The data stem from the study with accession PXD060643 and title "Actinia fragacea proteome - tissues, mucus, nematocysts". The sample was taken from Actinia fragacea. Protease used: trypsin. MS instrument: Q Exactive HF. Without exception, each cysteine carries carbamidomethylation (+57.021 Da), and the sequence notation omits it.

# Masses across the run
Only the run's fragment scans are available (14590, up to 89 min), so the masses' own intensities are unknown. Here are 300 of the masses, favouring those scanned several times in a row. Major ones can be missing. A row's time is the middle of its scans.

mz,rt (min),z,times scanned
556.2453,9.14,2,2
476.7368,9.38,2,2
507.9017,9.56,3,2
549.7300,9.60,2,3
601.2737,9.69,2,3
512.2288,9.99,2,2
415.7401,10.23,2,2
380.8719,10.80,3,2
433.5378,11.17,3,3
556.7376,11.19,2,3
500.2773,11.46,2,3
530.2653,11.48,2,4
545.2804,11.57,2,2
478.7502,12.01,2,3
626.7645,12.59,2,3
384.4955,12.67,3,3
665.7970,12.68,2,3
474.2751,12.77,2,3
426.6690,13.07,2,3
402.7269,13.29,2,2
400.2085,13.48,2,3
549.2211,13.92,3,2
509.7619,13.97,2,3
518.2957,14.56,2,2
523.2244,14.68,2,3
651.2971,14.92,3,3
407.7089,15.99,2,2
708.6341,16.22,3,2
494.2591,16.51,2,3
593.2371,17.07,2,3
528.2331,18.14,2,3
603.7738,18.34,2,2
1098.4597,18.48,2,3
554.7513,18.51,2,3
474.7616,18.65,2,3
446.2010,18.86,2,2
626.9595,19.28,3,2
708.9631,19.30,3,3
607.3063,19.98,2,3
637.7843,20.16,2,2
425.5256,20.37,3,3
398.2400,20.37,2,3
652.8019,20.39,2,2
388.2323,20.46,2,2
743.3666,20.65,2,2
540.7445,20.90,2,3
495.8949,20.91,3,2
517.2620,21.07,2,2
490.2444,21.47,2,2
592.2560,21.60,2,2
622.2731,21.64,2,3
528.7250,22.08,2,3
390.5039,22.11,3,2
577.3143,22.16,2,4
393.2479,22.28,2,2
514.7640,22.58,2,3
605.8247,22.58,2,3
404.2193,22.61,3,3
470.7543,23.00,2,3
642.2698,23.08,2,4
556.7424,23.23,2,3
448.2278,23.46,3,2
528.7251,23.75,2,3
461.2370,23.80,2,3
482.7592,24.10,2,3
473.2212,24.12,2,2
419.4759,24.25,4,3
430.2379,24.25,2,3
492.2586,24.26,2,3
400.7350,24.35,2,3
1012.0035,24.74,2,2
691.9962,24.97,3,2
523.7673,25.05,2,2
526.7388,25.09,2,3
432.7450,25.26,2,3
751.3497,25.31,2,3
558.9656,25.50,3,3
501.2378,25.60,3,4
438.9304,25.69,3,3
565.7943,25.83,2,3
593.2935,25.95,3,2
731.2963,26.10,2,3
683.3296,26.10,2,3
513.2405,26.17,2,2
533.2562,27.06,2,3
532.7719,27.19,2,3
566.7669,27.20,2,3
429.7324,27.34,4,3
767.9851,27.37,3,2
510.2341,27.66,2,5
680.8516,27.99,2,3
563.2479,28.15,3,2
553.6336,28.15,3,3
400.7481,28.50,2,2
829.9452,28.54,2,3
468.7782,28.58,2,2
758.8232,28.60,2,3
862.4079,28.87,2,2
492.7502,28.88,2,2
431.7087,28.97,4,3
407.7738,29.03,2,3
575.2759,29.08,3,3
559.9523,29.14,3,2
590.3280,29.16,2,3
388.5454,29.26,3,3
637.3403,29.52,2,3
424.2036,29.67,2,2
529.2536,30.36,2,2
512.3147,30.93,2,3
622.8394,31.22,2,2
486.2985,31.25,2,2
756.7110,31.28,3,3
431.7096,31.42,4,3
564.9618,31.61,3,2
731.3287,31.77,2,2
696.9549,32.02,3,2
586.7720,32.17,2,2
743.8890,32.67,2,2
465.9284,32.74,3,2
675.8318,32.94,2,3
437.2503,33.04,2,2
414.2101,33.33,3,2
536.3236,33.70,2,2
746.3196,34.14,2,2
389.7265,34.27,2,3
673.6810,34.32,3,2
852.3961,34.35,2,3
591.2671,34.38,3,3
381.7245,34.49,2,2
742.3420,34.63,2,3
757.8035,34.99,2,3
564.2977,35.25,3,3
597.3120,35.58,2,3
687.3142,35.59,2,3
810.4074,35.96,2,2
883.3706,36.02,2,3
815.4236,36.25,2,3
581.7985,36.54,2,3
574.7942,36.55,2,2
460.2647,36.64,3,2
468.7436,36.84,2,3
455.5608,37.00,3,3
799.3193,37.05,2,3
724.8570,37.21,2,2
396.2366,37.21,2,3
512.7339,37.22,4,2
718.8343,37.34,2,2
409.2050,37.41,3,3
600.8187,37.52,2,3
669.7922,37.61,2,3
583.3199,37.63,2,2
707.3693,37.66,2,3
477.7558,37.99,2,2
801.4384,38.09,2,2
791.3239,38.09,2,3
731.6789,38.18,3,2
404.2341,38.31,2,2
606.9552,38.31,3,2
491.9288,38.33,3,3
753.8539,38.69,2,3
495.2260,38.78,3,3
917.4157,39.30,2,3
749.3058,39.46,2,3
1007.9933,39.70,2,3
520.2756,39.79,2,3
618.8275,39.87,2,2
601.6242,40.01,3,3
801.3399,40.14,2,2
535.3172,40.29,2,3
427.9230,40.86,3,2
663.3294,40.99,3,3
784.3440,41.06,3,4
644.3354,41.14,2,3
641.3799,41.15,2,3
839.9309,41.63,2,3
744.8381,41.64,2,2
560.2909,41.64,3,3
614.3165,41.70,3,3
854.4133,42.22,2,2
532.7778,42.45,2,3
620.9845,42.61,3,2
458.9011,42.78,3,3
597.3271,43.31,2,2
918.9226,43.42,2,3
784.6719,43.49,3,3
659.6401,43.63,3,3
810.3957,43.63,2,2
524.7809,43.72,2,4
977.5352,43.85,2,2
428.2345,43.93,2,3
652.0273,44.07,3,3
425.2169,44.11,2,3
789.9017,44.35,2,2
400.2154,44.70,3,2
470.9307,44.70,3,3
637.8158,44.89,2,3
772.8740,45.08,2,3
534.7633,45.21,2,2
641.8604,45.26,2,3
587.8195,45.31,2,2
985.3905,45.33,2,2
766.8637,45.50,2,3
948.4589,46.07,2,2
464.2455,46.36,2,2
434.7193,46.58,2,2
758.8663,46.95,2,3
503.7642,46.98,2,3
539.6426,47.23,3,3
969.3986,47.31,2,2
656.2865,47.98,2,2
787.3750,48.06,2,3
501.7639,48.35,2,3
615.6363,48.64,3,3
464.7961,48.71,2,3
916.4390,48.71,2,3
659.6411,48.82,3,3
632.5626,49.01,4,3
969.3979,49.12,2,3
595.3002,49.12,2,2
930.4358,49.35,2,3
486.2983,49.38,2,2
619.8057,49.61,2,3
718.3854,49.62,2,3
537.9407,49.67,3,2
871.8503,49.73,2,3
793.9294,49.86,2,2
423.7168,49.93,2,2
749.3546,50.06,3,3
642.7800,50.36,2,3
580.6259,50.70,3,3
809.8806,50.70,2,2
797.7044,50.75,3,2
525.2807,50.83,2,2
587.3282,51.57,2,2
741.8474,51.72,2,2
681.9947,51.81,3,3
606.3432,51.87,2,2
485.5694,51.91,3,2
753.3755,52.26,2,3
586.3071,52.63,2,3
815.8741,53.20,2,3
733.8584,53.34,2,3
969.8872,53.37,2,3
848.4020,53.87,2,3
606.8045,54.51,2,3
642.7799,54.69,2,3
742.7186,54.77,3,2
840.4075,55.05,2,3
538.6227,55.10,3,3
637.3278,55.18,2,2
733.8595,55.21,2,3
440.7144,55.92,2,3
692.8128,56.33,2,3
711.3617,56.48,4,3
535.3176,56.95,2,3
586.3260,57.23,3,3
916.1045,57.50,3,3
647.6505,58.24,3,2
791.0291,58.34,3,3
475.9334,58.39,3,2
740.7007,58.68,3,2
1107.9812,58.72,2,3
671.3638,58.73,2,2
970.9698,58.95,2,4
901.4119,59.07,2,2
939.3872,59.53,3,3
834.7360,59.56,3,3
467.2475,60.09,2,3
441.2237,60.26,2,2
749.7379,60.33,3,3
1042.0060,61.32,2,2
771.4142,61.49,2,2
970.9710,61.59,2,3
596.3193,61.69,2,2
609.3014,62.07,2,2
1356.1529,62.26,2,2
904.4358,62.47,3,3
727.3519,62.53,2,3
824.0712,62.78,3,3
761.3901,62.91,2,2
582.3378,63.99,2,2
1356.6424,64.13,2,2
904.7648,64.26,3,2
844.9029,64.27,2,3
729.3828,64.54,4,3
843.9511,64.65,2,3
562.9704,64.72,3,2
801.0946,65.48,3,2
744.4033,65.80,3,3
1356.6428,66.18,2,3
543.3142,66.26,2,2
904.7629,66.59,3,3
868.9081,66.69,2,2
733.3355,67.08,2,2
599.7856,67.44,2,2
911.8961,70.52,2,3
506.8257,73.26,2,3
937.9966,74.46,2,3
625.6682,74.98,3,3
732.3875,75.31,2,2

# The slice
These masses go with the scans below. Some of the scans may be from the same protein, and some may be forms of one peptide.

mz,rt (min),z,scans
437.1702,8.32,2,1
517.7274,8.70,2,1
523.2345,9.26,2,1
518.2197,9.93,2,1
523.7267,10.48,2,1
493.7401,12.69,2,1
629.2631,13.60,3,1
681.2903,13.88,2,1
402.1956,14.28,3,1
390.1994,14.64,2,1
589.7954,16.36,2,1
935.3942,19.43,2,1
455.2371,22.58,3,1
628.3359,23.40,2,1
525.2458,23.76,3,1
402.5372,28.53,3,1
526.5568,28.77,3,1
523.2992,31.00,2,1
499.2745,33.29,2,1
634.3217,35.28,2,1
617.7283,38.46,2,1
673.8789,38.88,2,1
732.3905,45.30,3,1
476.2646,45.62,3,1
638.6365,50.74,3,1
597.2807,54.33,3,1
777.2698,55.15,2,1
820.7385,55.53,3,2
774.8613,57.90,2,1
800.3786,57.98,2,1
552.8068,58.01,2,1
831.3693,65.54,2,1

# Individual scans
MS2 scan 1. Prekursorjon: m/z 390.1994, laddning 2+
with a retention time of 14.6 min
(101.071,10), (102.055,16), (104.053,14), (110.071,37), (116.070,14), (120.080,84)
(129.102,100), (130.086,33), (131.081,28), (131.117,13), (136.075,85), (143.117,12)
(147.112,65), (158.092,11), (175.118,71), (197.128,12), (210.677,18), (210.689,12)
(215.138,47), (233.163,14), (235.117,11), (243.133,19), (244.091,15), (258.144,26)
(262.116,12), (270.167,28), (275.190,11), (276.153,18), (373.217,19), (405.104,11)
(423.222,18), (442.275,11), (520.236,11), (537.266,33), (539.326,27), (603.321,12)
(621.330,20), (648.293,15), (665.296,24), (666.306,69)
Sequences that fit: unidentified

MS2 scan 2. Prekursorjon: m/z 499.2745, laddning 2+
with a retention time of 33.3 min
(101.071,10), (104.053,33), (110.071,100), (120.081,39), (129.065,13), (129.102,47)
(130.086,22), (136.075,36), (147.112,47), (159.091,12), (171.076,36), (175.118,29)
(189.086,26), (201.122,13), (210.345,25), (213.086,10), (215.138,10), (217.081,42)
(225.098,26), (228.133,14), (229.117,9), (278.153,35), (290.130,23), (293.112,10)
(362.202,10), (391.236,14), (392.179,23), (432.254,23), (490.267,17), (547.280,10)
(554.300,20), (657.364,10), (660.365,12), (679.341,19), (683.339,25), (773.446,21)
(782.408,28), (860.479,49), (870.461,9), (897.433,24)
Sequences that fit:
#1 HSLLDLSGR	85%
#2 HSLISANQK	15%
More than one sequence is compatible with the scan.
Source protein: Dystrophin-like (LOC116295253, A0A6P8HTY3, Actinia tenebrosa)
Ions assigned (first sequence): imm H at 110.071 | y1 at 175.118 | b2 at 225.098 | y4 at 432.254 | parent-H2O++ at 490.267 | y5 at 547.280 | y6 at 660.365 | y7 at 773.446 | y8 at 860.479

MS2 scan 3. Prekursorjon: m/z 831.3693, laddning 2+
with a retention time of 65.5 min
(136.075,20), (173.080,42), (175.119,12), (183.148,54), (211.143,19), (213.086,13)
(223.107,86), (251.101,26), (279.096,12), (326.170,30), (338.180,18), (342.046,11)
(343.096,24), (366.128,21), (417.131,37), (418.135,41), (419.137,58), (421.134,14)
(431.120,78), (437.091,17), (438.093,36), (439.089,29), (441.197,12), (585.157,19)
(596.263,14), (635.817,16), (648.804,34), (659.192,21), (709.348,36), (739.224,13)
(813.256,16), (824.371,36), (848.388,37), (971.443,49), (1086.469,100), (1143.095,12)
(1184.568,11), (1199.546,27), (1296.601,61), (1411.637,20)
Sequences that fit:
#1 SYDPIDFDLEEYR	99%
Source protein: Cytosolic non-specific dipeptidase-like isoform X1 (LOC116307316, A0A6P8J1E9, Actinia tenebrosa)
Ions assigned: imm Y at 136.075 | y1 at 175.119 | int PI-CO at 183.148 | int PI at 211.143 | int DP at 213.086 | a2 at 223.107 | b2 at 251.101 | int YD at 279.096 | int DPI at 326.170 | y2 at 338.180 | b3 at 366.128 | int DPID at 441.197 | y4 at 596.263 | y10++ at 648.804 | y5 at 709.348 | y6 at 824.371 | y7 at 971.443 | y8 at 1086.469 | y9 at 1199.546 | y10 at 1296.601 | y11 at 1411.637

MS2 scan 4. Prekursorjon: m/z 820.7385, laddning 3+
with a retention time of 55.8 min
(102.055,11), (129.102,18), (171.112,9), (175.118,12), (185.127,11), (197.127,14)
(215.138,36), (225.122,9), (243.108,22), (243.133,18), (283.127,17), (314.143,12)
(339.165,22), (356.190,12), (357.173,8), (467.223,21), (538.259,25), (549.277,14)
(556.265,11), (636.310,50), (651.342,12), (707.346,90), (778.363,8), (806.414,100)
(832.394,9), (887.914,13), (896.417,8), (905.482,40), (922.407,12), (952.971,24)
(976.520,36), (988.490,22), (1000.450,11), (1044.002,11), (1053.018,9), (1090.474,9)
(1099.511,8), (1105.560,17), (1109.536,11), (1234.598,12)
Sequences that fit:
#1 ELNQALQDADKEEAVVASCTLR	99%
Source protein: Death-associated protein kinase 3-like (LOC116288077, A0A6P8H5A6, Actinia tenebrosa)
Ions assigned: a1 at 102.055 | int AV at 171.112 | y1 at 175.118 | int AL at 185.127 | a2 at 215.138 | b2-H2O at 225.122 | int NQ at 243.108 | b2 at 243.133 | int NQA at 314.143 | b3-H2O at 339.165 | int LNQ at 356.190 | b3 at 357.173 | b4-H2O at 467.223 | b5-H2O at 538.259 | y4 at 549.277 | b5 at 556.265 | y5 at 636.310 | b6-H2O at 651.342 | y6 at 707.346 | b14++ at 778.363 | y7 at 806.414 | y15++ at 832.394 | y16-NH3++ at 887.914 | y16++ at 896.417 | y8 at 905.482 | y17++ at 952.971 | y9 at 976.520 | y18++ at 988.490 | y19-NH3++ at 1044.002 | y10 at 1105.560 | y20++ at 1109.536 | y11 at 1234.598

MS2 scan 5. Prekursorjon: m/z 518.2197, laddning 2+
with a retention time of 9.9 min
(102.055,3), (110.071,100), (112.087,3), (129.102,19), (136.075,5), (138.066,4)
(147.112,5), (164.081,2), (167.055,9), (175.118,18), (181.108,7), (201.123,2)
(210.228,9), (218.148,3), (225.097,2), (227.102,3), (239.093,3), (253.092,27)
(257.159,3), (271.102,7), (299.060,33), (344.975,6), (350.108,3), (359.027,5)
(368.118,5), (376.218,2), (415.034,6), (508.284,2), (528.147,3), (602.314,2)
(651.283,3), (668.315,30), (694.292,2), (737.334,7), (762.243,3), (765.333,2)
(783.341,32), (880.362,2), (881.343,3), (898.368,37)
Sequences that fit:
#1 HDN(+0.98)CYAVR	99%
Source protein: phosphoenolpyruvate carboxykinase (GTP) (LOC116303070, A0A6P8IMW7, Actinia tenebrosa)
Ions assigned: imm H at 110.071 | imm R-NH3 at 112.087 | imm Y at 136.075 | y1 at 175.118 | a2 at 225.097 | b2 at 253.092 | y2-NH3 at 257.159 | b3-H2O at 350.108 | b3 at 368.118 | y4 at 508.284 | b4 at 528.147 | y5-NH3 at 651.283 | y5 at 668.315 | b6 at 762.243 | y6 at 783.341 | y7-H2O at 880.362 | y7-NH3 at 881.343 | y7 at 898.368

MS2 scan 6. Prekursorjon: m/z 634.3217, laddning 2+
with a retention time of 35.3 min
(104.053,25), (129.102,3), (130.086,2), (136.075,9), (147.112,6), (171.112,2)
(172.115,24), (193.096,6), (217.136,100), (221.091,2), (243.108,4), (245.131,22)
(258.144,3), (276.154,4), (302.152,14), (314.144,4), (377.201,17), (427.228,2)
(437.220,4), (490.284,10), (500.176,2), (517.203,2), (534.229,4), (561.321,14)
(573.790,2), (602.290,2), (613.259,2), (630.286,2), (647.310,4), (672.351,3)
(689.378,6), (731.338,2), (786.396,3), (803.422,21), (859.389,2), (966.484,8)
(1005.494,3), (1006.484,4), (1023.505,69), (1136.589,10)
Sequences that fit: not identified

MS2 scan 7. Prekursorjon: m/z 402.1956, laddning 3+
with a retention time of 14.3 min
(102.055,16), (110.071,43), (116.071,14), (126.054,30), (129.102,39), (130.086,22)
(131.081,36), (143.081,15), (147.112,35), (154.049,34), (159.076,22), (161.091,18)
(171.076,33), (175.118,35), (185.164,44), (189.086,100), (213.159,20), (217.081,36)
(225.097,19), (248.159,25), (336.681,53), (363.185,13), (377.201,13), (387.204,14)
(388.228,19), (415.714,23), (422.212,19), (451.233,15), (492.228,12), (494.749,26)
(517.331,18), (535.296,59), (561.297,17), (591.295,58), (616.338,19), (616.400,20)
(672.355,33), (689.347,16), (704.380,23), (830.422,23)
Sequences that fit:
#1 SESAGTHFNVR	99%
Source protein: N-acetylgalactosamine kinase-like (LOC116295842, A0A6P8HWA6, Actinia tenebrosa)
Ions assigned: imm E at 102.055 | imm H at 110.071 | int SA-CO at 131.081 | int SA at 159.076 | y1 at 175.118 | a2 at 189.086 | b2 at 217.081 | y5++ at 336.681 | y6++ at 387.204 | y3 at 388.228 | y7++ at 415.714 | y8++ at 451.233 | y9++ at 494.749 | y4 at 535.296 | y5 at 672.355 | y7 at 830.422

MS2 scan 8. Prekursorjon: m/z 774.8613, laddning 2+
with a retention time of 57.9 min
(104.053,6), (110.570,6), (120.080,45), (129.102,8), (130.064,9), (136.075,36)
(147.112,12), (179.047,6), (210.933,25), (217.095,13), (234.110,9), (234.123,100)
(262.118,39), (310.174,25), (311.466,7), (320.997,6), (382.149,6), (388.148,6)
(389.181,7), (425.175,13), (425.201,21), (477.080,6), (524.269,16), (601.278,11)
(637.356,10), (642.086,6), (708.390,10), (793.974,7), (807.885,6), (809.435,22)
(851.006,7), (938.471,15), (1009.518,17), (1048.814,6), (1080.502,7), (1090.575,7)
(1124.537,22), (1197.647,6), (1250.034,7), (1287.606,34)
Sequences that fit:
#1 NFYDAETALVDYK	99%
Source protein: Serpin B6-like (LOC116303479, A0A6P8IPU0, Actinia tenebrosa)
Ions assigned: imm F at 120.080 | y1-H2O at 129.102 | imm Y at 136.075 | y1 at 147.112 | a2 at 234.123 | b2 at 262.118 | y2 at 310.174 | b3 at 425.175 | y3 at 425.201 | y4 at 524.269 | y5 at 637.356 | y6 at 708.390 | y7 at 809.435 | y8 at 938.471 | y9 at 1009.518 | y11 at 1287.606

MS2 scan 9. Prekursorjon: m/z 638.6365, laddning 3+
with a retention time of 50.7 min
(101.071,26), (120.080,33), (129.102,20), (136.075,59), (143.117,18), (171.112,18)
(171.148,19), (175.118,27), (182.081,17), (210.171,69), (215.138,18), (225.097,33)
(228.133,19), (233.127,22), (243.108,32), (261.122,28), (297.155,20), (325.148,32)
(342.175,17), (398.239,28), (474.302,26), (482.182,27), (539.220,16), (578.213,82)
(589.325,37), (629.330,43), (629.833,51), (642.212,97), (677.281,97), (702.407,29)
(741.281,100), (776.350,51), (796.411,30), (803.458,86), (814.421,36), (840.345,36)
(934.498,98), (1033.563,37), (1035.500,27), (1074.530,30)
Sequences that fit:
#1 IGVQITDSPYVVCCM(+15.99)R	99%
Source protein: phosphoenolpyruvate carboxykinase (GTP) (LOC116303070, A0A6P8IMW7, Actinia tenebrosa)
Ions assigned: imm Q at 101.071 | imm Y at 136.075 | a2 at 143.117 | b2 at 171.112 | y1 at 175.118 | b4 at 398.239 | y3 at 482.182 | y4-CH4SO at 578.213 | y4 at 642.212 | y5-CH4SO at 677.281 | y5 at 741.281 | y6-CH4SO at 776.350 | b8-H2O at 796.411 | b8 at 814.421 | y6 at 840.345 | b10 at 1074.530

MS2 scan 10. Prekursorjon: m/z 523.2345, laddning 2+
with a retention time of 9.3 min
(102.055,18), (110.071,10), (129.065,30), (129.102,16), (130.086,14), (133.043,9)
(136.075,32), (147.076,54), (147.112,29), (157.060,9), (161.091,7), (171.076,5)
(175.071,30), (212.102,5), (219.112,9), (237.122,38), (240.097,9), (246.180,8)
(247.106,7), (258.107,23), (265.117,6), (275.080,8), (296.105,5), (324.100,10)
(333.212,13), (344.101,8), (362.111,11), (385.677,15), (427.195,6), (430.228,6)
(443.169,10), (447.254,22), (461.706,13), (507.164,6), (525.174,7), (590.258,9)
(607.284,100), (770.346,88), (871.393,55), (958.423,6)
Sequences that fit:
#1 SSTYCNSVK	99%
Source protein: U-actitoxin-Avd11a-like (LOC116294107, A0A6P8HXU6, Actinia tenebrosa)
Ions assigned: y1-H2O at 129.102 | y1-NH3 at 130.086 | imm C(cam) at 133.043 | imm Y at 136.075 | a2 at 147.076 | y1 at 147.112 | b2-H2O at 157.060 | b2 at 175.071 | int TY-CO at 237.122 | y2 at 246.180 | int TY-H2O at 247.106 | b3-H2O at 258.107 | int TY at 265.117 | int CN at 275.080 | int YC-CO at 296.105 | int YC at 324.100 | y3 at 333.212 | int CNS-H2O at 344.101 | int CNS at 362.111 | y6++ at 385.677 | y7-H2O++ at 427.195 | y4-NH3 at 430.228 | y4 at 447.254 | int YCNS at 525.174 | y5-NH3 at 590.258 | y5 at 607.284 | y6 at 770.346 | y7 at 871.393 | y8 at 958.423

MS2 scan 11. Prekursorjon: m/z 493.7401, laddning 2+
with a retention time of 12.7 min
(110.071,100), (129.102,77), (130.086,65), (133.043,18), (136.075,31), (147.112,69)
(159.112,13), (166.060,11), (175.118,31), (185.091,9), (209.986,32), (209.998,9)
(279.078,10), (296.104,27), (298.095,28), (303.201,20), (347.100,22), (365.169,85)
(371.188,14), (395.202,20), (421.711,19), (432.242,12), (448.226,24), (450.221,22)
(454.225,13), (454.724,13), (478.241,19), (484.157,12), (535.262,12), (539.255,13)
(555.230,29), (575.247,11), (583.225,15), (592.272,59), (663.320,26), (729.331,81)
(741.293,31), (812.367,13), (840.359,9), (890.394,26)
Sequences that fit:
#1 SGIHCEGVK	99%
Source protein: Profilin (LOC116295971, A0A6P8HWP0, Actinia tenebrosa)
Ions assigned: imm H at 110.071 | y1-H2O at 129.102 | y1-NH3 at 130.086 | imm C(cam) at 133.043 | y1 at 147.112 | int HC at 298.095 | y3 at 303.201 | int CEG at 347.100 | y6++ at 365.169 | b4 at 395.202 | y7++ at 421.711 | y4 at 432.242 | y8++ at 450.221 | int HCEG at 484.157 | b5 at 555.230 | y5-NH3 at 575.247 | y5 at 592.272 | y6 at 729.331 | b7 at 741.293 | a8 at 812.367 | b8 at 840.359

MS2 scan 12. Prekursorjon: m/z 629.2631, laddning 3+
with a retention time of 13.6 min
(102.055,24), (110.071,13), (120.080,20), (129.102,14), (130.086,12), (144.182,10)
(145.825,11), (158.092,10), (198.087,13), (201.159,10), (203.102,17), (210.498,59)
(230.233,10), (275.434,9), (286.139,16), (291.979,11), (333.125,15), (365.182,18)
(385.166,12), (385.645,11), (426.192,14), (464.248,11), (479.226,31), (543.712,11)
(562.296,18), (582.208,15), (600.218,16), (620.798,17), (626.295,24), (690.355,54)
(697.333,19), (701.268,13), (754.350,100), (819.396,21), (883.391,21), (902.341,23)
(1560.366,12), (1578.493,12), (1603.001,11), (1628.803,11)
Sequences that fit:
#1 GSHCGTTSNTEGAFNM(+15.99)AK	99%
Source protein: Uncharacterized protein LOC116308546 (LOC116308546, A0A6P8JEN2, Actinia tenebrosa)
Ions assigned: imm E at 102.055 | imm H at 110.071 | imm F at 120.080 | y1-H2O at 129.102 | y1-NH3 at 130.086 | int TT at 203.102 | y3 at 365.182 | b8-H2O++ at 385.645 | y4 at 479.226 | y5-CH4SO at 562.296 | b6-H2O at 582.208 | b6 at 600.218 | y5 at 626.295 | y7-CH4SO at 690.355 | y6 at 697.333 | b7 at 701.268 | y7 at 754.350 | y8-CH4SO at 819.396 | y8 at 883.391 | b9 at 902.341

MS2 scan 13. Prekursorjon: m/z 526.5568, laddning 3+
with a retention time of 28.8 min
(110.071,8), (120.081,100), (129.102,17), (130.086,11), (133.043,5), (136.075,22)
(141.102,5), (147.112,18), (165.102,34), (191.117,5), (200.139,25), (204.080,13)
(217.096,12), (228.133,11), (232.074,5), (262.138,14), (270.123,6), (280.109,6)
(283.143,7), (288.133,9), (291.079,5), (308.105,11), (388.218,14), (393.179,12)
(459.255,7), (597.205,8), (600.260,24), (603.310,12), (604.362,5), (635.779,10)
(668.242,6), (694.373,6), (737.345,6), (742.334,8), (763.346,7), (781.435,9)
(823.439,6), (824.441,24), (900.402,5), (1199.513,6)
Sequences that fit:
#1 FCAPSDHCPIMDK	99%
Source protein: phosphoenolpyruvate carboxykinase (GTP) (LOC116303070, A0A6P8IMW7, Actinia tenebrosa)
Ions assigned: imm H at 110.071 | imm F at 120.081 | y1-H2O at 129.102 | y1-NH3 at 130.086 | imm C(cam) at 133.043 | y1 at 147.112 | int CA-CO at 204.080 | int CA at 232.074 | y2 at 262.138 | a2 at 280.109 | b2 at 308.105 | y3 at 393.179 | int PSDHC at 597.205 | y10++ at 600.260 | y5 at 603.310 | y11++ at 635.779 | y6 at 763.346 | y7 at 900.402 | y10 at 1199.513

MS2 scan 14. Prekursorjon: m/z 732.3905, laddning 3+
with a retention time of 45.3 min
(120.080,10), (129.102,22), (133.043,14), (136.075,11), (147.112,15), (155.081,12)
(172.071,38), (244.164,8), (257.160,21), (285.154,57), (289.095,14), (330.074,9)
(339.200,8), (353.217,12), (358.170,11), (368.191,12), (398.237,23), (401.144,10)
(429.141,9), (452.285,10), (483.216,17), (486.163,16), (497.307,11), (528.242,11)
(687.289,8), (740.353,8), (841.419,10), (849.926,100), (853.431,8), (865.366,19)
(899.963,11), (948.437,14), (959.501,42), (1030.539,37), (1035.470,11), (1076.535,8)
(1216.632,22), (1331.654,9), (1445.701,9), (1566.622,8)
Sequences that fit:
#1 GNILVPGVNDSVAPVTEEEKK	99%
Source protein: Cytosolic non-specific dipeptidase-like isoform X1 (LOC116307316, A0A6P8J1E9, Actinia tenebrosa)
Ions assigned: y1-H2O at 129.102 | y1 at 147.112 | int PG at 155.081 | b2 at 172.071 | a3 at 257.160 | b3 at 285.154 | int VPGV at 353.217 | int PGVN at 368.191 | b4 at 398.237 | int PGVND at 483.216 | b5 at 497.307 | y16-NH3++ at 841.419 | y16++ at 849.926 | y8 at 959.501 | y9 at 1030.539 | y11 at 1216.632 | y12 at 1331.654 | y13 at 1445.701

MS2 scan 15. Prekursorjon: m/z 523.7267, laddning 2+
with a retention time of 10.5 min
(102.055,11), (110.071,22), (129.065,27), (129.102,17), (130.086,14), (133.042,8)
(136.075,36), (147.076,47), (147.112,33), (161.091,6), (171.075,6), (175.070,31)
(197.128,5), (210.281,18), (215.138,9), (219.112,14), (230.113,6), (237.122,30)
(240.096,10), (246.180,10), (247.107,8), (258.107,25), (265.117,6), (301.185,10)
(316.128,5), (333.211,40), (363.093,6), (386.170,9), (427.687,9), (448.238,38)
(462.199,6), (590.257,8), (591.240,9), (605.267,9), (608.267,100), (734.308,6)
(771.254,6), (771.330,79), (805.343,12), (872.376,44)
Against scan 10, this peptide measures about 0.98 Da heavier. The peaks in common include scan 10's b2, y1, y2 and y3. Moved by the same mass, divided by the ion's charge: scan 10's y4 to 448.238, y5 to 608.267, y6 to 771.330, y6++ to 386.170, y7 to 872.376.
Sequences that fit:
#1 SSTYCN(+0.98)SVK	99%
Source protein: U-actitoxin-Avd11a-like (LOC116294107, A0A6P8HXU6, Actinia tenebrosa)
Ions assigned: y1-H2O at 129.102 | y1-NH3 at 130.086 | imm C(cam) at 133.042 | imm Y at 136.075 | a2 at 147.076 | y1 at 147.112 | b2 at 175.070 | int TY-CO at 237.122 | y2 at 246.180 | int TY-H2O at 247.107 | b3-H2O at 258.107 | int TY at 265.117 | y3 at 333.211 | int CN(+0.98)S at 363.093 | y6++ at 386.170 | y7-H2O++ at 427.687 | y4 at 448.238 | y5-H2O at 590.257 | y5-NH3 at 591.240 | y5 at 608.267 | y6 at 771.330 | y7 at 872.376

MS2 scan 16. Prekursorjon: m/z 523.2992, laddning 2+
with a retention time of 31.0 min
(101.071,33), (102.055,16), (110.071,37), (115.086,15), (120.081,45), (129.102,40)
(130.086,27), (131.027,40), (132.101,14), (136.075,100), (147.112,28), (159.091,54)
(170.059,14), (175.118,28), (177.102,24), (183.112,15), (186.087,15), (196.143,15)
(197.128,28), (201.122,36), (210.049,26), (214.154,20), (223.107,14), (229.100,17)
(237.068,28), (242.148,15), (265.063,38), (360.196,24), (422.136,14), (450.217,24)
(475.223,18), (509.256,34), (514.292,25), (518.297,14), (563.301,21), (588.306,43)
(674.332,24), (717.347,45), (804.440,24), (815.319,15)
Sequences that fit:
#1 QLLQLSSEK	99%
Source protein: Vigilin-like (LOC116290901, A0A6P8HFY0, Actinia tenebrosa)
Ions assigned: a1 at 101.071 | imm E at 102.055 | y1-H2O at 129.102 | y1-NH3 at 130.086 | y1 at 147.112 | a2 at 214.154 | b2 at 242.148 | y4 at 450.217 | parent-H2O++ at 514.292 | y5 at 563.301 | y6-NH3 at 674.332 | y7 at 804.440

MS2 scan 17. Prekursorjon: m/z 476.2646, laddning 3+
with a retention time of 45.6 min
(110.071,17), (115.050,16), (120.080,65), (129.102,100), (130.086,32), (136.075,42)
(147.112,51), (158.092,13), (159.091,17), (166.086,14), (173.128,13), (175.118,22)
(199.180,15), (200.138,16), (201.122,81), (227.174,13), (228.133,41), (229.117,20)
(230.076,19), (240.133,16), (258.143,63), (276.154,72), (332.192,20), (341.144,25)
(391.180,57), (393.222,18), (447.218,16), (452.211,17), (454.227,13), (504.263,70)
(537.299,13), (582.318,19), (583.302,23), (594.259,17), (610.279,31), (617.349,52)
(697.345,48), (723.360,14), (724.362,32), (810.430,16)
Sequences that fit:
#1 DLKPENLLIDEK	98%
Source protein: cAMP-dependent protein kinase (LOC116293512, A0A6P8HVZ2, Actinia tenebrosa)
Ions assigned: y1-H2O at 129.102 | y1-NH3 at 130.086 | y1 at 147.112 | int LL-CO at 199.180 | int NL-CO at 200.138 | a2 at 201.122 | int LL at 227.174 | int NL at 228.133 | b2 at 229.117 | y2-H2O at 258.143 | y2 at 276.154 | int PEN at 341.144 | y3 at 391.180 | int PENL at 454.227 | y4 at 504.263 | b5 at 583.302 | y5 at 617.349 | b6 at 697.345 | b7 at 810.430

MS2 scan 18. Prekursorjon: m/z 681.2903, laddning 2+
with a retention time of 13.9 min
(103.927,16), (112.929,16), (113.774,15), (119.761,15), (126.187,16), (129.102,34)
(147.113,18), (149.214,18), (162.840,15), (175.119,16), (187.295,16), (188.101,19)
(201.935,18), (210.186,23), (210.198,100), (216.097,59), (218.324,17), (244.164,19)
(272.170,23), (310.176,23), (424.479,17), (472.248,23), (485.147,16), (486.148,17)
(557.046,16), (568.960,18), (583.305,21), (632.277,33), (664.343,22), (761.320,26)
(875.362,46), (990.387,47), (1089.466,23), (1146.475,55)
Sequences that fit:
#1 NTGVDNECEAPR	99%
Source protein: Pancreatic secretory granule membrane major glycoprotein GP2-like (LOC116300795, A0A6P8IFQ9, Actinia tenebrosa)
Ions assigned: y1 at 175.119 | a2 at 188.101 | b2 at 216.097 | y2 at 272.170 | y4 at 472.248 | y5 at 632.277 | y6 at 761.320 | y7 at 875.362 | y8 at 990.387 | y10 at 1146.475

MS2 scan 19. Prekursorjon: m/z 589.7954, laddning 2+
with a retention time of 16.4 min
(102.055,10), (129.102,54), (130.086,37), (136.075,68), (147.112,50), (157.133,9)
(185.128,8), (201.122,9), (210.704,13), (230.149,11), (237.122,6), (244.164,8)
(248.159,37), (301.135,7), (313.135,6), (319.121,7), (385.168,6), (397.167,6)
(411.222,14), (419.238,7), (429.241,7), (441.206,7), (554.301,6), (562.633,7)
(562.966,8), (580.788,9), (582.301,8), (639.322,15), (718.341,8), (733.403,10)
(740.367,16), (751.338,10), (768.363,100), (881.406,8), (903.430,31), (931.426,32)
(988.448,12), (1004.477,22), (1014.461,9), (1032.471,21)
Sequences that fit:
#1 RYVYGEYTK	99%
Source protein: Uncharacterized protein LOC116297518 (LOC116297518, A0A6P8I943, Actinia tenebrosa)
Ions assigned: imm E at 102.055 | y1-H2O at 129.102 | y1-NH3 at 130.086 | imm Y at 136.075 | y1 at 147.112 | y2-H2O at 230.149 | y2 at 248.159 | y3 at 411.222 | b3 at 419.238 | parent-H2O++ at 580.788 | b4 at 582.301 | b5 at 639.322 | a6 at 740.367 | b6-NH3 at 751.338 | b6 at 768.363 | a7 at 903.430 | b7 at 931.426 | a8 at 1004.477 | b8-H2O at 1014.461 | b8 at 1032.471

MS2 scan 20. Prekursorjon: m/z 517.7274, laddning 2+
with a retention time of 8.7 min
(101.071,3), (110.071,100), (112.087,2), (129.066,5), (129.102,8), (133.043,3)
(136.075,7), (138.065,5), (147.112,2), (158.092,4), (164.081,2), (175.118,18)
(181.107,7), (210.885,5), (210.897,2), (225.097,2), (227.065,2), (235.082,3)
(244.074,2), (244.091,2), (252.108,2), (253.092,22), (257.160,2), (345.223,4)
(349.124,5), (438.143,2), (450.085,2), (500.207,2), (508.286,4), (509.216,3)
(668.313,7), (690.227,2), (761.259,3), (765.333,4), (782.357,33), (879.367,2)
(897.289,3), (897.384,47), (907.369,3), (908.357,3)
Compared with scan 5, the neutral mass is about 0.98 Da lighter. Recurring here: scan 5's b2, y1, y4 and y5. Shifted by that mass: scan 5's b6 to 761.259, y6 to 782.357, y7 to 897.384.
Sequences that fit:
#1 HDNCYAVR	99%
Source protein: phosphoenolpyruvate carboxykinase (GTP) (LOC116303070, A0A6P8IMW7, Actinia tenebrosa)
Ions assigned: imm H at 110.071 | imm R-NH3 at 112.087 | imm C(cam) at 133.043 | imm Y at 136.075 | y1-NH3 at 158.092 | y1 at 175.118 | a2 at 225.097 | b2-H2O at 235.082 | b2 at 253.092 | y2-NH3 at 257.160 | y3 at 345.223 | b3-H2O at 349.124 | int NCY at 438.143 | y4 at 508.286 | parent-NH3++ at 509.216 | y5 at 668.313 | b5 at 690.227 | b6 at 761.259 | y6-NH3 at 765.333 | y6 at 782.357 | y7-H2O at 879.367 | y7 at 897.384

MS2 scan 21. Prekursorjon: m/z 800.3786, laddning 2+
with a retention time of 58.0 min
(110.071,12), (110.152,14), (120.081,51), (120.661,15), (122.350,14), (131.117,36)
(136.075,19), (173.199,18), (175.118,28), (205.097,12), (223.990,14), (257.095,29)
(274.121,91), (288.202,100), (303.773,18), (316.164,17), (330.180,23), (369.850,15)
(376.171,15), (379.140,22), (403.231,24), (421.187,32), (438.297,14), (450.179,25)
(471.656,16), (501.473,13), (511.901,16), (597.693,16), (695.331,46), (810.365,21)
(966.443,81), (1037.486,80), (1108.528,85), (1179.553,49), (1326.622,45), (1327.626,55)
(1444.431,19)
Sequences that fit:
#1 LCFAAAGVDYEDLR	99%
Source protein: Hematopoietic prostaglandin D synthase-like (LOC116306876, A0A6P8J6B4, Actinia tenebrosa)
Ions assigned: imm F at 120.081 | imm Y at 136.075 | y1 at 175.118 | b2 at 274.121 | y2 at 288.202 | int CFA at 379.140 | y3 at 403.231 | b3 at 421.187 | int CFAA at 450.179 | y5 at 695.331 | y6 at 810.365 | y8 at 966.443 | y9 at 1037.486 | y10 at 1108.528 | y11 at 1179.553 | y12 at 1326.622 | y12 M+1 at 1327.626

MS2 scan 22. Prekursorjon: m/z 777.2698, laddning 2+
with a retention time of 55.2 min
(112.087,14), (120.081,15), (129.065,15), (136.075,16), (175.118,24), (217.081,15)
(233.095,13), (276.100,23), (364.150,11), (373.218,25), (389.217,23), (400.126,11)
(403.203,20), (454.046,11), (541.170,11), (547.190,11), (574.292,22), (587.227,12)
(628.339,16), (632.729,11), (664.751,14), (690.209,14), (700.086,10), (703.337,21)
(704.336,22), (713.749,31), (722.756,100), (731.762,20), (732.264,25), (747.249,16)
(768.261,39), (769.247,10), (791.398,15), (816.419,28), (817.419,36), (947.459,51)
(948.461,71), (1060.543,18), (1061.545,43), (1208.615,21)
Sequences that fit: no confident match

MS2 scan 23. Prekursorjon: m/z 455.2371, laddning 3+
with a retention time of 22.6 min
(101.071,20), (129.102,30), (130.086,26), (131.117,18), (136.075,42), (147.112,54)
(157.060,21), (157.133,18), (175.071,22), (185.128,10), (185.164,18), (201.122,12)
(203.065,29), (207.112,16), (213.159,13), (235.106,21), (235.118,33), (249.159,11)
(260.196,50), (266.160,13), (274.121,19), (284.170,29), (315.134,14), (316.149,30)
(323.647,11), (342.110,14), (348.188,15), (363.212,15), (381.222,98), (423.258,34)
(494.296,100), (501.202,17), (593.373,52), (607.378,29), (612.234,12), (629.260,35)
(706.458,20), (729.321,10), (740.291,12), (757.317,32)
Sequences that fit:
#1 NFQQQGNLSSLK	45%
Source protein: Kinesin-like protein KIFC3 (LOC116302291, A0A6P8IL90, Actinia tenebrosa), if the peptide is right
Ions assigned: imm Q at 101.071 | y1-H2O at 129.102 | y1-NH3 at 130.086 | y1 at 147.112 | y2 at 260.196 | b4-NH3 at 501.202 | b5-NH3 at 629.260

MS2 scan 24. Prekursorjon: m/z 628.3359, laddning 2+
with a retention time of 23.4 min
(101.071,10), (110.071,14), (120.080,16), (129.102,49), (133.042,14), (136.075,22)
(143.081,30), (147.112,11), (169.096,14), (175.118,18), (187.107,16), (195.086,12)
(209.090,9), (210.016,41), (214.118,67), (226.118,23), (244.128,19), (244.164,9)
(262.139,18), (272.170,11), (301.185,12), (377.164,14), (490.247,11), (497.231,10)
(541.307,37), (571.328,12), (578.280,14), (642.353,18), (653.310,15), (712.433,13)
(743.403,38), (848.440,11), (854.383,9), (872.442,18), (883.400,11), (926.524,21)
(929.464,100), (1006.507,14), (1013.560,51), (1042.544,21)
Sequences that fit:
#1 AAALGETTPATPR	99%
Source protein: Septin (LOC116289656, A0A6P8HII8, Actinia tenebrosa)
Ions assigned: b2 at 143.081 | int PA at 169.096 | y1 at 175.118 | b3 at 214.118 | y2 at 272.170 | y5 at 541.307 | y6 at 642.353 | y7 at 743.403 | y8 at 872.442 | y9 at 929.464 | y10 at 1042.544

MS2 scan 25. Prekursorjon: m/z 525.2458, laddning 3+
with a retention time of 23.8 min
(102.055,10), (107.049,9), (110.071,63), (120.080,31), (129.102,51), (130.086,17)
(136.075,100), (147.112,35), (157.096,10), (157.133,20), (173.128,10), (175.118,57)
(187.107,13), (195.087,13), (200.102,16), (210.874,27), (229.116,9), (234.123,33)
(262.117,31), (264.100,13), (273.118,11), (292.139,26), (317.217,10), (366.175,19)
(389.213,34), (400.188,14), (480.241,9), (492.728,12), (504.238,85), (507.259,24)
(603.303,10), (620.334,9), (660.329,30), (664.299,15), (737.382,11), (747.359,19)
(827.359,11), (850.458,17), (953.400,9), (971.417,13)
Sequences that fit:
#1 IDHPSGGYSGVDVDR	99%
Source protein: tRNA wybutosine-synthesizing protein 5-like (LOC116302340, A0A6P8IL35, Actinia tenebrosa)
Ions assigned: imm H at 110.071 | int GV-CO at 129.102 | imm Y at 136.075 | int GV at 157.096 | y1 at 175.118 | b2 at 229.116 | y2-NH3 at 273.118 | b3 at 366.175 | y3 at 389.213 | y4 at 504.238 | y5 at 603.303 | y6 at 660.329 | b7 at 664.299 | y7 at 747.359 | b8 at 827.359 | b10-H2O at 953.400 | b10 at 971.417

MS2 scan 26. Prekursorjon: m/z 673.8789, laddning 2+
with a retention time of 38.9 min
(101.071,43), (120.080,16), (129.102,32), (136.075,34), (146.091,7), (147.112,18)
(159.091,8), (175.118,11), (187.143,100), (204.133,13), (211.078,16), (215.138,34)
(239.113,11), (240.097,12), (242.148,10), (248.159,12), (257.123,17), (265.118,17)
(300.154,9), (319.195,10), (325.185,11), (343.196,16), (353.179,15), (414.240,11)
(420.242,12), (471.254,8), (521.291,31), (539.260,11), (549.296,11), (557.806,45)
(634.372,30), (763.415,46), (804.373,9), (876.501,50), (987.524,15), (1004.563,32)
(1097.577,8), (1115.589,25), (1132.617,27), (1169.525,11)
Sequences that fit:
#1 TLQQLELTTATK	99%
Source protein: Vigilin-like (LOC116290901, A0A6P8HFY0, Actinia tenebrosa)
Ions assigned: imm Q at 101.071 | y1-H2O at 129.102 | y1 at 147.112 | a2 at 187.143 | b2 at 215.138 | int LQ at 242.148 | y2 at 248.159 | int QQ at 257.123 | y3 at 319.195 | b3-H2O at 325.185 | b3 at 343.196 | y4 at 420.242 | b4 at 471.254 | y5 at 521.291 | y10-H2O++ at 557.806 | y6 at 634.372 | y7 at 763.415 | y8 at 876.501 | y9-NH3 at 987.524 | y9 at 1004.563 | y10-NH3 at 1115.589 | y10 at 1132.617

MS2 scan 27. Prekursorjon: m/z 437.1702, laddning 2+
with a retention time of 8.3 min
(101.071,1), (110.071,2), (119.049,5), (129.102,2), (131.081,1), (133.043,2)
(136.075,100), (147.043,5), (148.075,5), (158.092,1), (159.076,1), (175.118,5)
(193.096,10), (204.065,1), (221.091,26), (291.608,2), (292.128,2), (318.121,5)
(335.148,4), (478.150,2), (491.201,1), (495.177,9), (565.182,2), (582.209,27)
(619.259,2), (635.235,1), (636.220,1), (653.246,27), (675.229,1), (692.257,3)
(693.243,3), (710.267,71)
Sequences that fit: none found

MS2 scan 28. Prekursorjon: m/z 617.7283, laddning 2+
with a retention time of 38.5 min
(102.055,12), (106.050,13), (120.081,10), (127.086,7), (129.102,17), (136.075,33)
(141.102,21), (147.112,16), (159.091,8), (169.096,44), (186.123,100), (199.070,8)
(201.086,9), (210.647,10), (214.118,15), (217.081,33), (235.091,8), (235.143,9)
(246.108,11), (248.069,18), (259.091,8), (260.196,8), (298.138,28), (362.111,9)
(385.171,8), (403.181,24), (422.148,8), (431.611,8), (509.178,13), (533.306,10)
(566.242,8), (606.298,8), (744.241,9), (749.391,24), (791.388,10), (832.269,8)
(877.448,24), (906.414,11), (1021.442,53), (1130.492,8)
Sequences that fit:
#1 SCNFCYPAES	99%
Source protein: Uncharacterized protein LOC116308546 (LOC116308546, A0A6P8JEN2, Actinia tenebrosa)
Ions assigned: imm E at 102.055 | y1 at 106.050 | imm F at 120.081 | imm Y at 136.075 | y2-H2O at 217.081 | y2 at 235.091 | b2 at 248.069 | int PAE at 298.138 | b3 at 362.111 | y4-H2O at 385.171 | y4 at 403.181 | int CNF at 422.148 | b4 at 509.178 | y5 at 566.242 | b6 at 832.269

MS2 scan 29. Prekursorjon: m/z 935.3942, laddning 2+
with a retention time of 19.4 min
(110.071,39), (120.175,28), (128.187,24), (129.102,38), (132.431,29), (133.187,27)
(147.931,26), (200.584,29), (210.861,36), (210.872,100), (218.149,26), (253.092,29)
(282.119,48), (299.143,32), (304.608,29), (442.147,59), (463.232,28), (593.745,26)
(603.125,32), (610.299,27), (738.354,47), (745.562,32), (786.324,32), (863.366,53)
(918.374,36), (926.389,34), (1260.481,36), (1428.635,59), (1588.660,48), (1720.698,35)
Relative to scan 12, this peptide measures about 15.99 Da lighter. Moved by the same mass: that scan's y4 to 463.232, y5 to 610.299, y7 to 738.354.
Sequences that fit:
#1 GSHCGTTSNTEGAFNMAK	90%
Source protein: Uncharacterized protein LOC116308546 (LOC116308546, A0A6P8JEN2, Actinia tenebrosa)
Ions assigned: imm H at 110.071 | y1-H2O at 129.102 | y2 at 218.149 | b3 at 282.119 | b4 at 442.147 | y4 at 463.232 | y5 at 610.299 | y7 at 738.354 | y15-NH3++ at 786.324 | y16++ at 863.366 | parent-H2O++ at 926.389 | b13 at 1260.481 | y14 at 1428.635 | y15 at 1588.660

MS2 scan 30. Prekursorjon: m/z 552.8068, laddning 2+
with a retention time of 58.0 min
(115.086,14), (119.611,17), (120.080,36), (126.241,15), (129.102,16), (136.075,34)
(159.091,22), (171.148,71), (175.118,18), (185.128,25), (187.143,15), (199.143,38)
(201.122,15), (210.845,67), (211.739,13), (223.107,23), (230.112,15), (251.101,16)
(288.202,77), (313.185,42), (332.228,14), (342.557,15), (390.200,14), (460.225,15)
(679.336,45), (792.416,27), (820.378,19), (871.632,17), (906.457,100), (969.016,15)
Sequences that fit:
#1 VVNLFEDLR	99%
Source protein: Dystrophin-like (LOC116295253, A0A6P8HTY3, Actinia tenebrosa)
Ions assigned: imm F at 120.080 | a2 at 171.148 | y1 at 175.118 | b2 at 199.143 | y2 at 288.202 | b3 at 313.185 | int LFE at 390.200 | y5 at 679.336 | y6 at 792.416 | y7 at 906.457

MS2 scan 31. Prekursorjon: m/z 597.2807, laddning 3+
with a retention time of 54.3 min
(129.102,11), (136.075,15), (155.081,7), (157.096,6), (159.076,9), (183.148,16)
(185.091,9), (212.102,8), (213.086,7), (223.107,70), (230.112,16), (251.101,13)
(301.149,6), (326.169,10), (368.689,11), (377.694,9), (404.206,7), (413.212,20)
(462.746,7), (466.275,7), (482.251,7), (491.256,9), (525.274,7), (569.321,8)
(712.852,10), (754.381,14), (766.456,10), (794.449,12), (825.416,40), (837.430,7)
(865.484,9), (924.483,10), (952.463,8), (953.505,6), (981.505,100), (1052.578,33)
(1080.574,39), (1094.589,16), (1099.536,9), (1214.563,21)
Against scan 3, this peptide measures about 128.10 Da heavier. Recurring here: that scan's b2. Moved by the same mass, divided by the ion's charge: scan 3's y2 to 466.275 (y3 here), y6 to 952.463 (y7 here), y7 to 1099.536 (y8 here), y8 to 1214.563 (y9 here), y10++ to 712.852 (y11++ here).
Sequences that fit:
#1 SYDPIDFDLEEYRK	99%
Source protein: Cytosolic non-specific dipeptidase-like isoform X1 (LOC116307316, A0A6P8J1E9, Actinia tenebrosa)
Ions assigned: y1-H2O at 129.102 | imm Y at 136.075 | a2 at 223.107 | b2 at 251.101 | int DPI at 326.169 | y3 at 466.275 | y11++ at 712.852 | y7 at 952.463 | y8 at 1099.536 | y9 at 1214.563

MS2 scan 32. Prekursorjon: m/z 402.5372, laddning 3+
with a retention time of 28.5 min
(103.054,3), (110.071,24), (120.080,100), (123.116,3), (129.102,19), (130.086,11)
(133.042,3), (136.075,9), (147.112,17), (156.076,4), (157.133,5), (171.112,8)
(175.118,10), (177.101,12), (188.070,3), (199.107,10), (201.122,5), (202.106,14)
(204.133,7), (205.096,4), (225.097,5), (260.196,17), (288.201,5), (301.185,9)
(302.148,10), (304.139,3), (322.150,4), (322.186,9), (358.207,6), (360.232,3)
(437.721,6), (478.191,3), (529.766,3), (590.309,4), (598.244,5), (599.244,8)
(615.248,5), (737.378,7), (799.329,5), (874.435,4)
Sequences that fit:
#1 FPSHFTNDLK	99%
Source protein: cAMP-dependent protein kinase (LOC116293512, A0A6P8HVZ2, Actinia tenebrosa)
Ions assigned: imm H at 110.071 | imm F at 120.080 | y1-H2O at 129.102 | y1-NH3 at 130.086 | y1 at 147.112 | int SH at 225.097 | y2 at 260.196 | int PSH-H2O at 304.139 | int PSH at 322.150 | y7++ at 437.721 | int FTND at 478.191 | y9++ at 529.766 | y5 at 590.309 | y6 at 737.378 | y7 at 874.435

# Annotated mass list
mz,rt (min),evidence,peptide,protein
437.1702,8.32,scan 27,not assigned,-
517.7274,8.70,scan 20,HDNCYAVR,phosphoenolpyruvate carboxykinase (GTP) (A0A6P8IMW7)
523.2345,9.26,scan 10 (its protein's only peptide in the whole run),SSTYCNSVK,U-actitoxin-Avd11a-like (A0A6P8HXU6) (rests on one peptide)
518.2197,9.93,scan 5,HDN(+0.98)CYAVR,phosphoenolpyruvate carboxykinase (GTP) (A0A6P8IMW7)
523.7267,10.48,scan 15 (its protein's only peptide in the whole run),SSTYCN(+0.98)SVK,U-actitoxin-Avd11a-like (A0A6P8HXU6) (rests on one peptide)
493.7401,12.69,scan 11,SGIHCEGVK,Profilin (A0A6P8HWP0)
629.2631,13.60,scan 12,GSHCGTTSNTEGAFNM(+15.99)AK,Uncharacterized protein LOC116308546 (A0A6P8JEN2)
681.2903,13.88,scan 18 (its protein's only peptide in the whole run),NTGVDNECEAPR,Pancreatic secretory granule membrane major glycoprotein GP2-like (A0A6P8IFQ9) (rests on one peptide)
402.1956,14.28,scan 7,SESAGTHFNVR,N-acetylgalactosamine kinase-like (A0A6P8HWA6)
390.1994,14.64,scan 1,not assigned,-
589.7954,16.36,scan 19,RYVYGEYTK,Uncharacterized protein LOC116297518 (A0A6P8I943)
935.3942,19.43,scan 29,GSHCGTTSNTEGAFNMAK,Uncharacterized protein LOC116308546 (A0A6P8JEN2)
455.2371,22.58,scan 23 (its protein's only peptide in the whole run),NFQQQGNLSSLK (only a guess),"Kinesin-like protein KIFC3 (A0A6P8IL90), if the peptide is right (rests on one peptide)"
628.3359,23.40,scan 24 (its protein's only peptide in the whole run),AAALGETTPATPR,Septin (A0A6P8HII8) (rests on one peptide)
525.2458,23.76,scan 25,IDHPSGGYSGVDVDR,tRNA wybutosine-synthesizing protein 5-like (A0A6P8IL35)
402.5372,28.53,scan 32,FPSHFTNDLK,cAMP-dependent protein kinase (A0A6P8HVZ2)
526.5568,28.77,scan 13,FCAPSDHCPIMDK,phosphoenolpyruvate carboxykinase (GTP) (A0A6P8IMW7)
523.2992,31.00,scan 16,QLLQLSSEK,Vigilin-like (A0A6P8HFY0)
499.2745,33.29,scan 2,HSLLDLSGR,Dystrophin-like (A0A6P8HTY3)
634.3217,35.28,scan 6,not assigned,-
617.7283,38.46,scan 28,SCNFCYPAES,Uncharacterized protein LOC116308546 (A0A6P8JEN2)
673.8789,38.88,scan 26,TLQQLELTTATK,Vigilin-like (A0A6P8HFY0)
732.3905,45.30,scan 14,GNILVPGVNDSVAPVTEEEKK,Cytosolic non-specific dipeptidase-like isoform X1 (A0A6P8J1E9)
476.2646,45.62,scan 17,DLKPENLLIDEK,cAMP-dependent protein kinase (A0A6P8HVZ2)
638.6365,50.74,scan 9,IGVQITDSPYVVCCM(+15.99)R,phosphoenolpyruvate carboxykinase (GTP) (A0A6P8IMW7)
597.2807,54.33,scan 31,SYDPIDFDLEEYRK,Cytosolic non-specific dipeptidase-like isoform X1 (A0A6P8J1E9)
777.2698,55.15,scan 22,not assigned,-
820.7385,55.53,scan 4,ELNQALQDADKEEAVVASCTLR,Death-associated protein kinase 3-like (A0A6P8H5A6)
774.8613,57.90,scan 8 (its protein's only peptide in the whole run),NFYDAETALVDYK,Serpin B6-like (A0A6P8IPU0) (rests on one peptide)
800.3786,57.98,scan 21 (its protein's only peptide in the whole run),LCFAAAGVDYEDLR,Hematopoietic prostaglandin D synthase-like (A0A6P8J6B4) (rests on one peptide)
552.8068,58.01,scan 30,VVNLFEDLR,Dystrophin-like (A0A6P8HTY3)
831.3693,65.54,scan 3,SYDPIDFDLEEYR,Cytosolic non-specific dipeptidase-like isoform X1 (A0A6P8J1E9)

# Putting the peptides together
- Scans 2 and 30: 2 peptides of Dystrophin-like (LOC116295253, A0A6P8HTY3, Actinia tenebrosa). These scans cover residues 48-56 and 1927-1935 of its 3862 residues.
- Scans 3, 14 and 31: 3 peptides of Cytosolic non-specific dipeptidase-like isoform X1 (LOC116307316, A0A6P8J1E9, Actinia tenebrosa). These scans cover residues 257-291 of its 475 residues.
- Scans 5, 9, 13 and 20: 3 peptides of phosphoenolpyruvate carboxykinase (GTP) (LOC116303070, A0A6P8IMW7, Actinia tenebrosa). These scans cover residues 93-100, 178-193 and 428-440 of its 644 residues.
- Scans 12, 28 and 29: 2 peptides of Uncharacterized protein LOC116308546 (LOC116308546, A0A6P8JEN2, Actinia tenebrosa). These scans cover residues 153-170 and 179-188 of its 226 residues.
- Scans 16 and 26: 2 peptides of Vigilin-like (LOC116290901, A0A6P8HFY0, Actinia tenebrosa). These scans cover residues 187-198 and 728-736 of its 1288 residues.
- Scans 17 and 32: 2 peptides of cAMP-dependent protein kinase (LOC116293512, A0A6P8HVZ2, Actinia tenebrosa). These scans cover residues 166-177 and 257-266 of its 350 residues.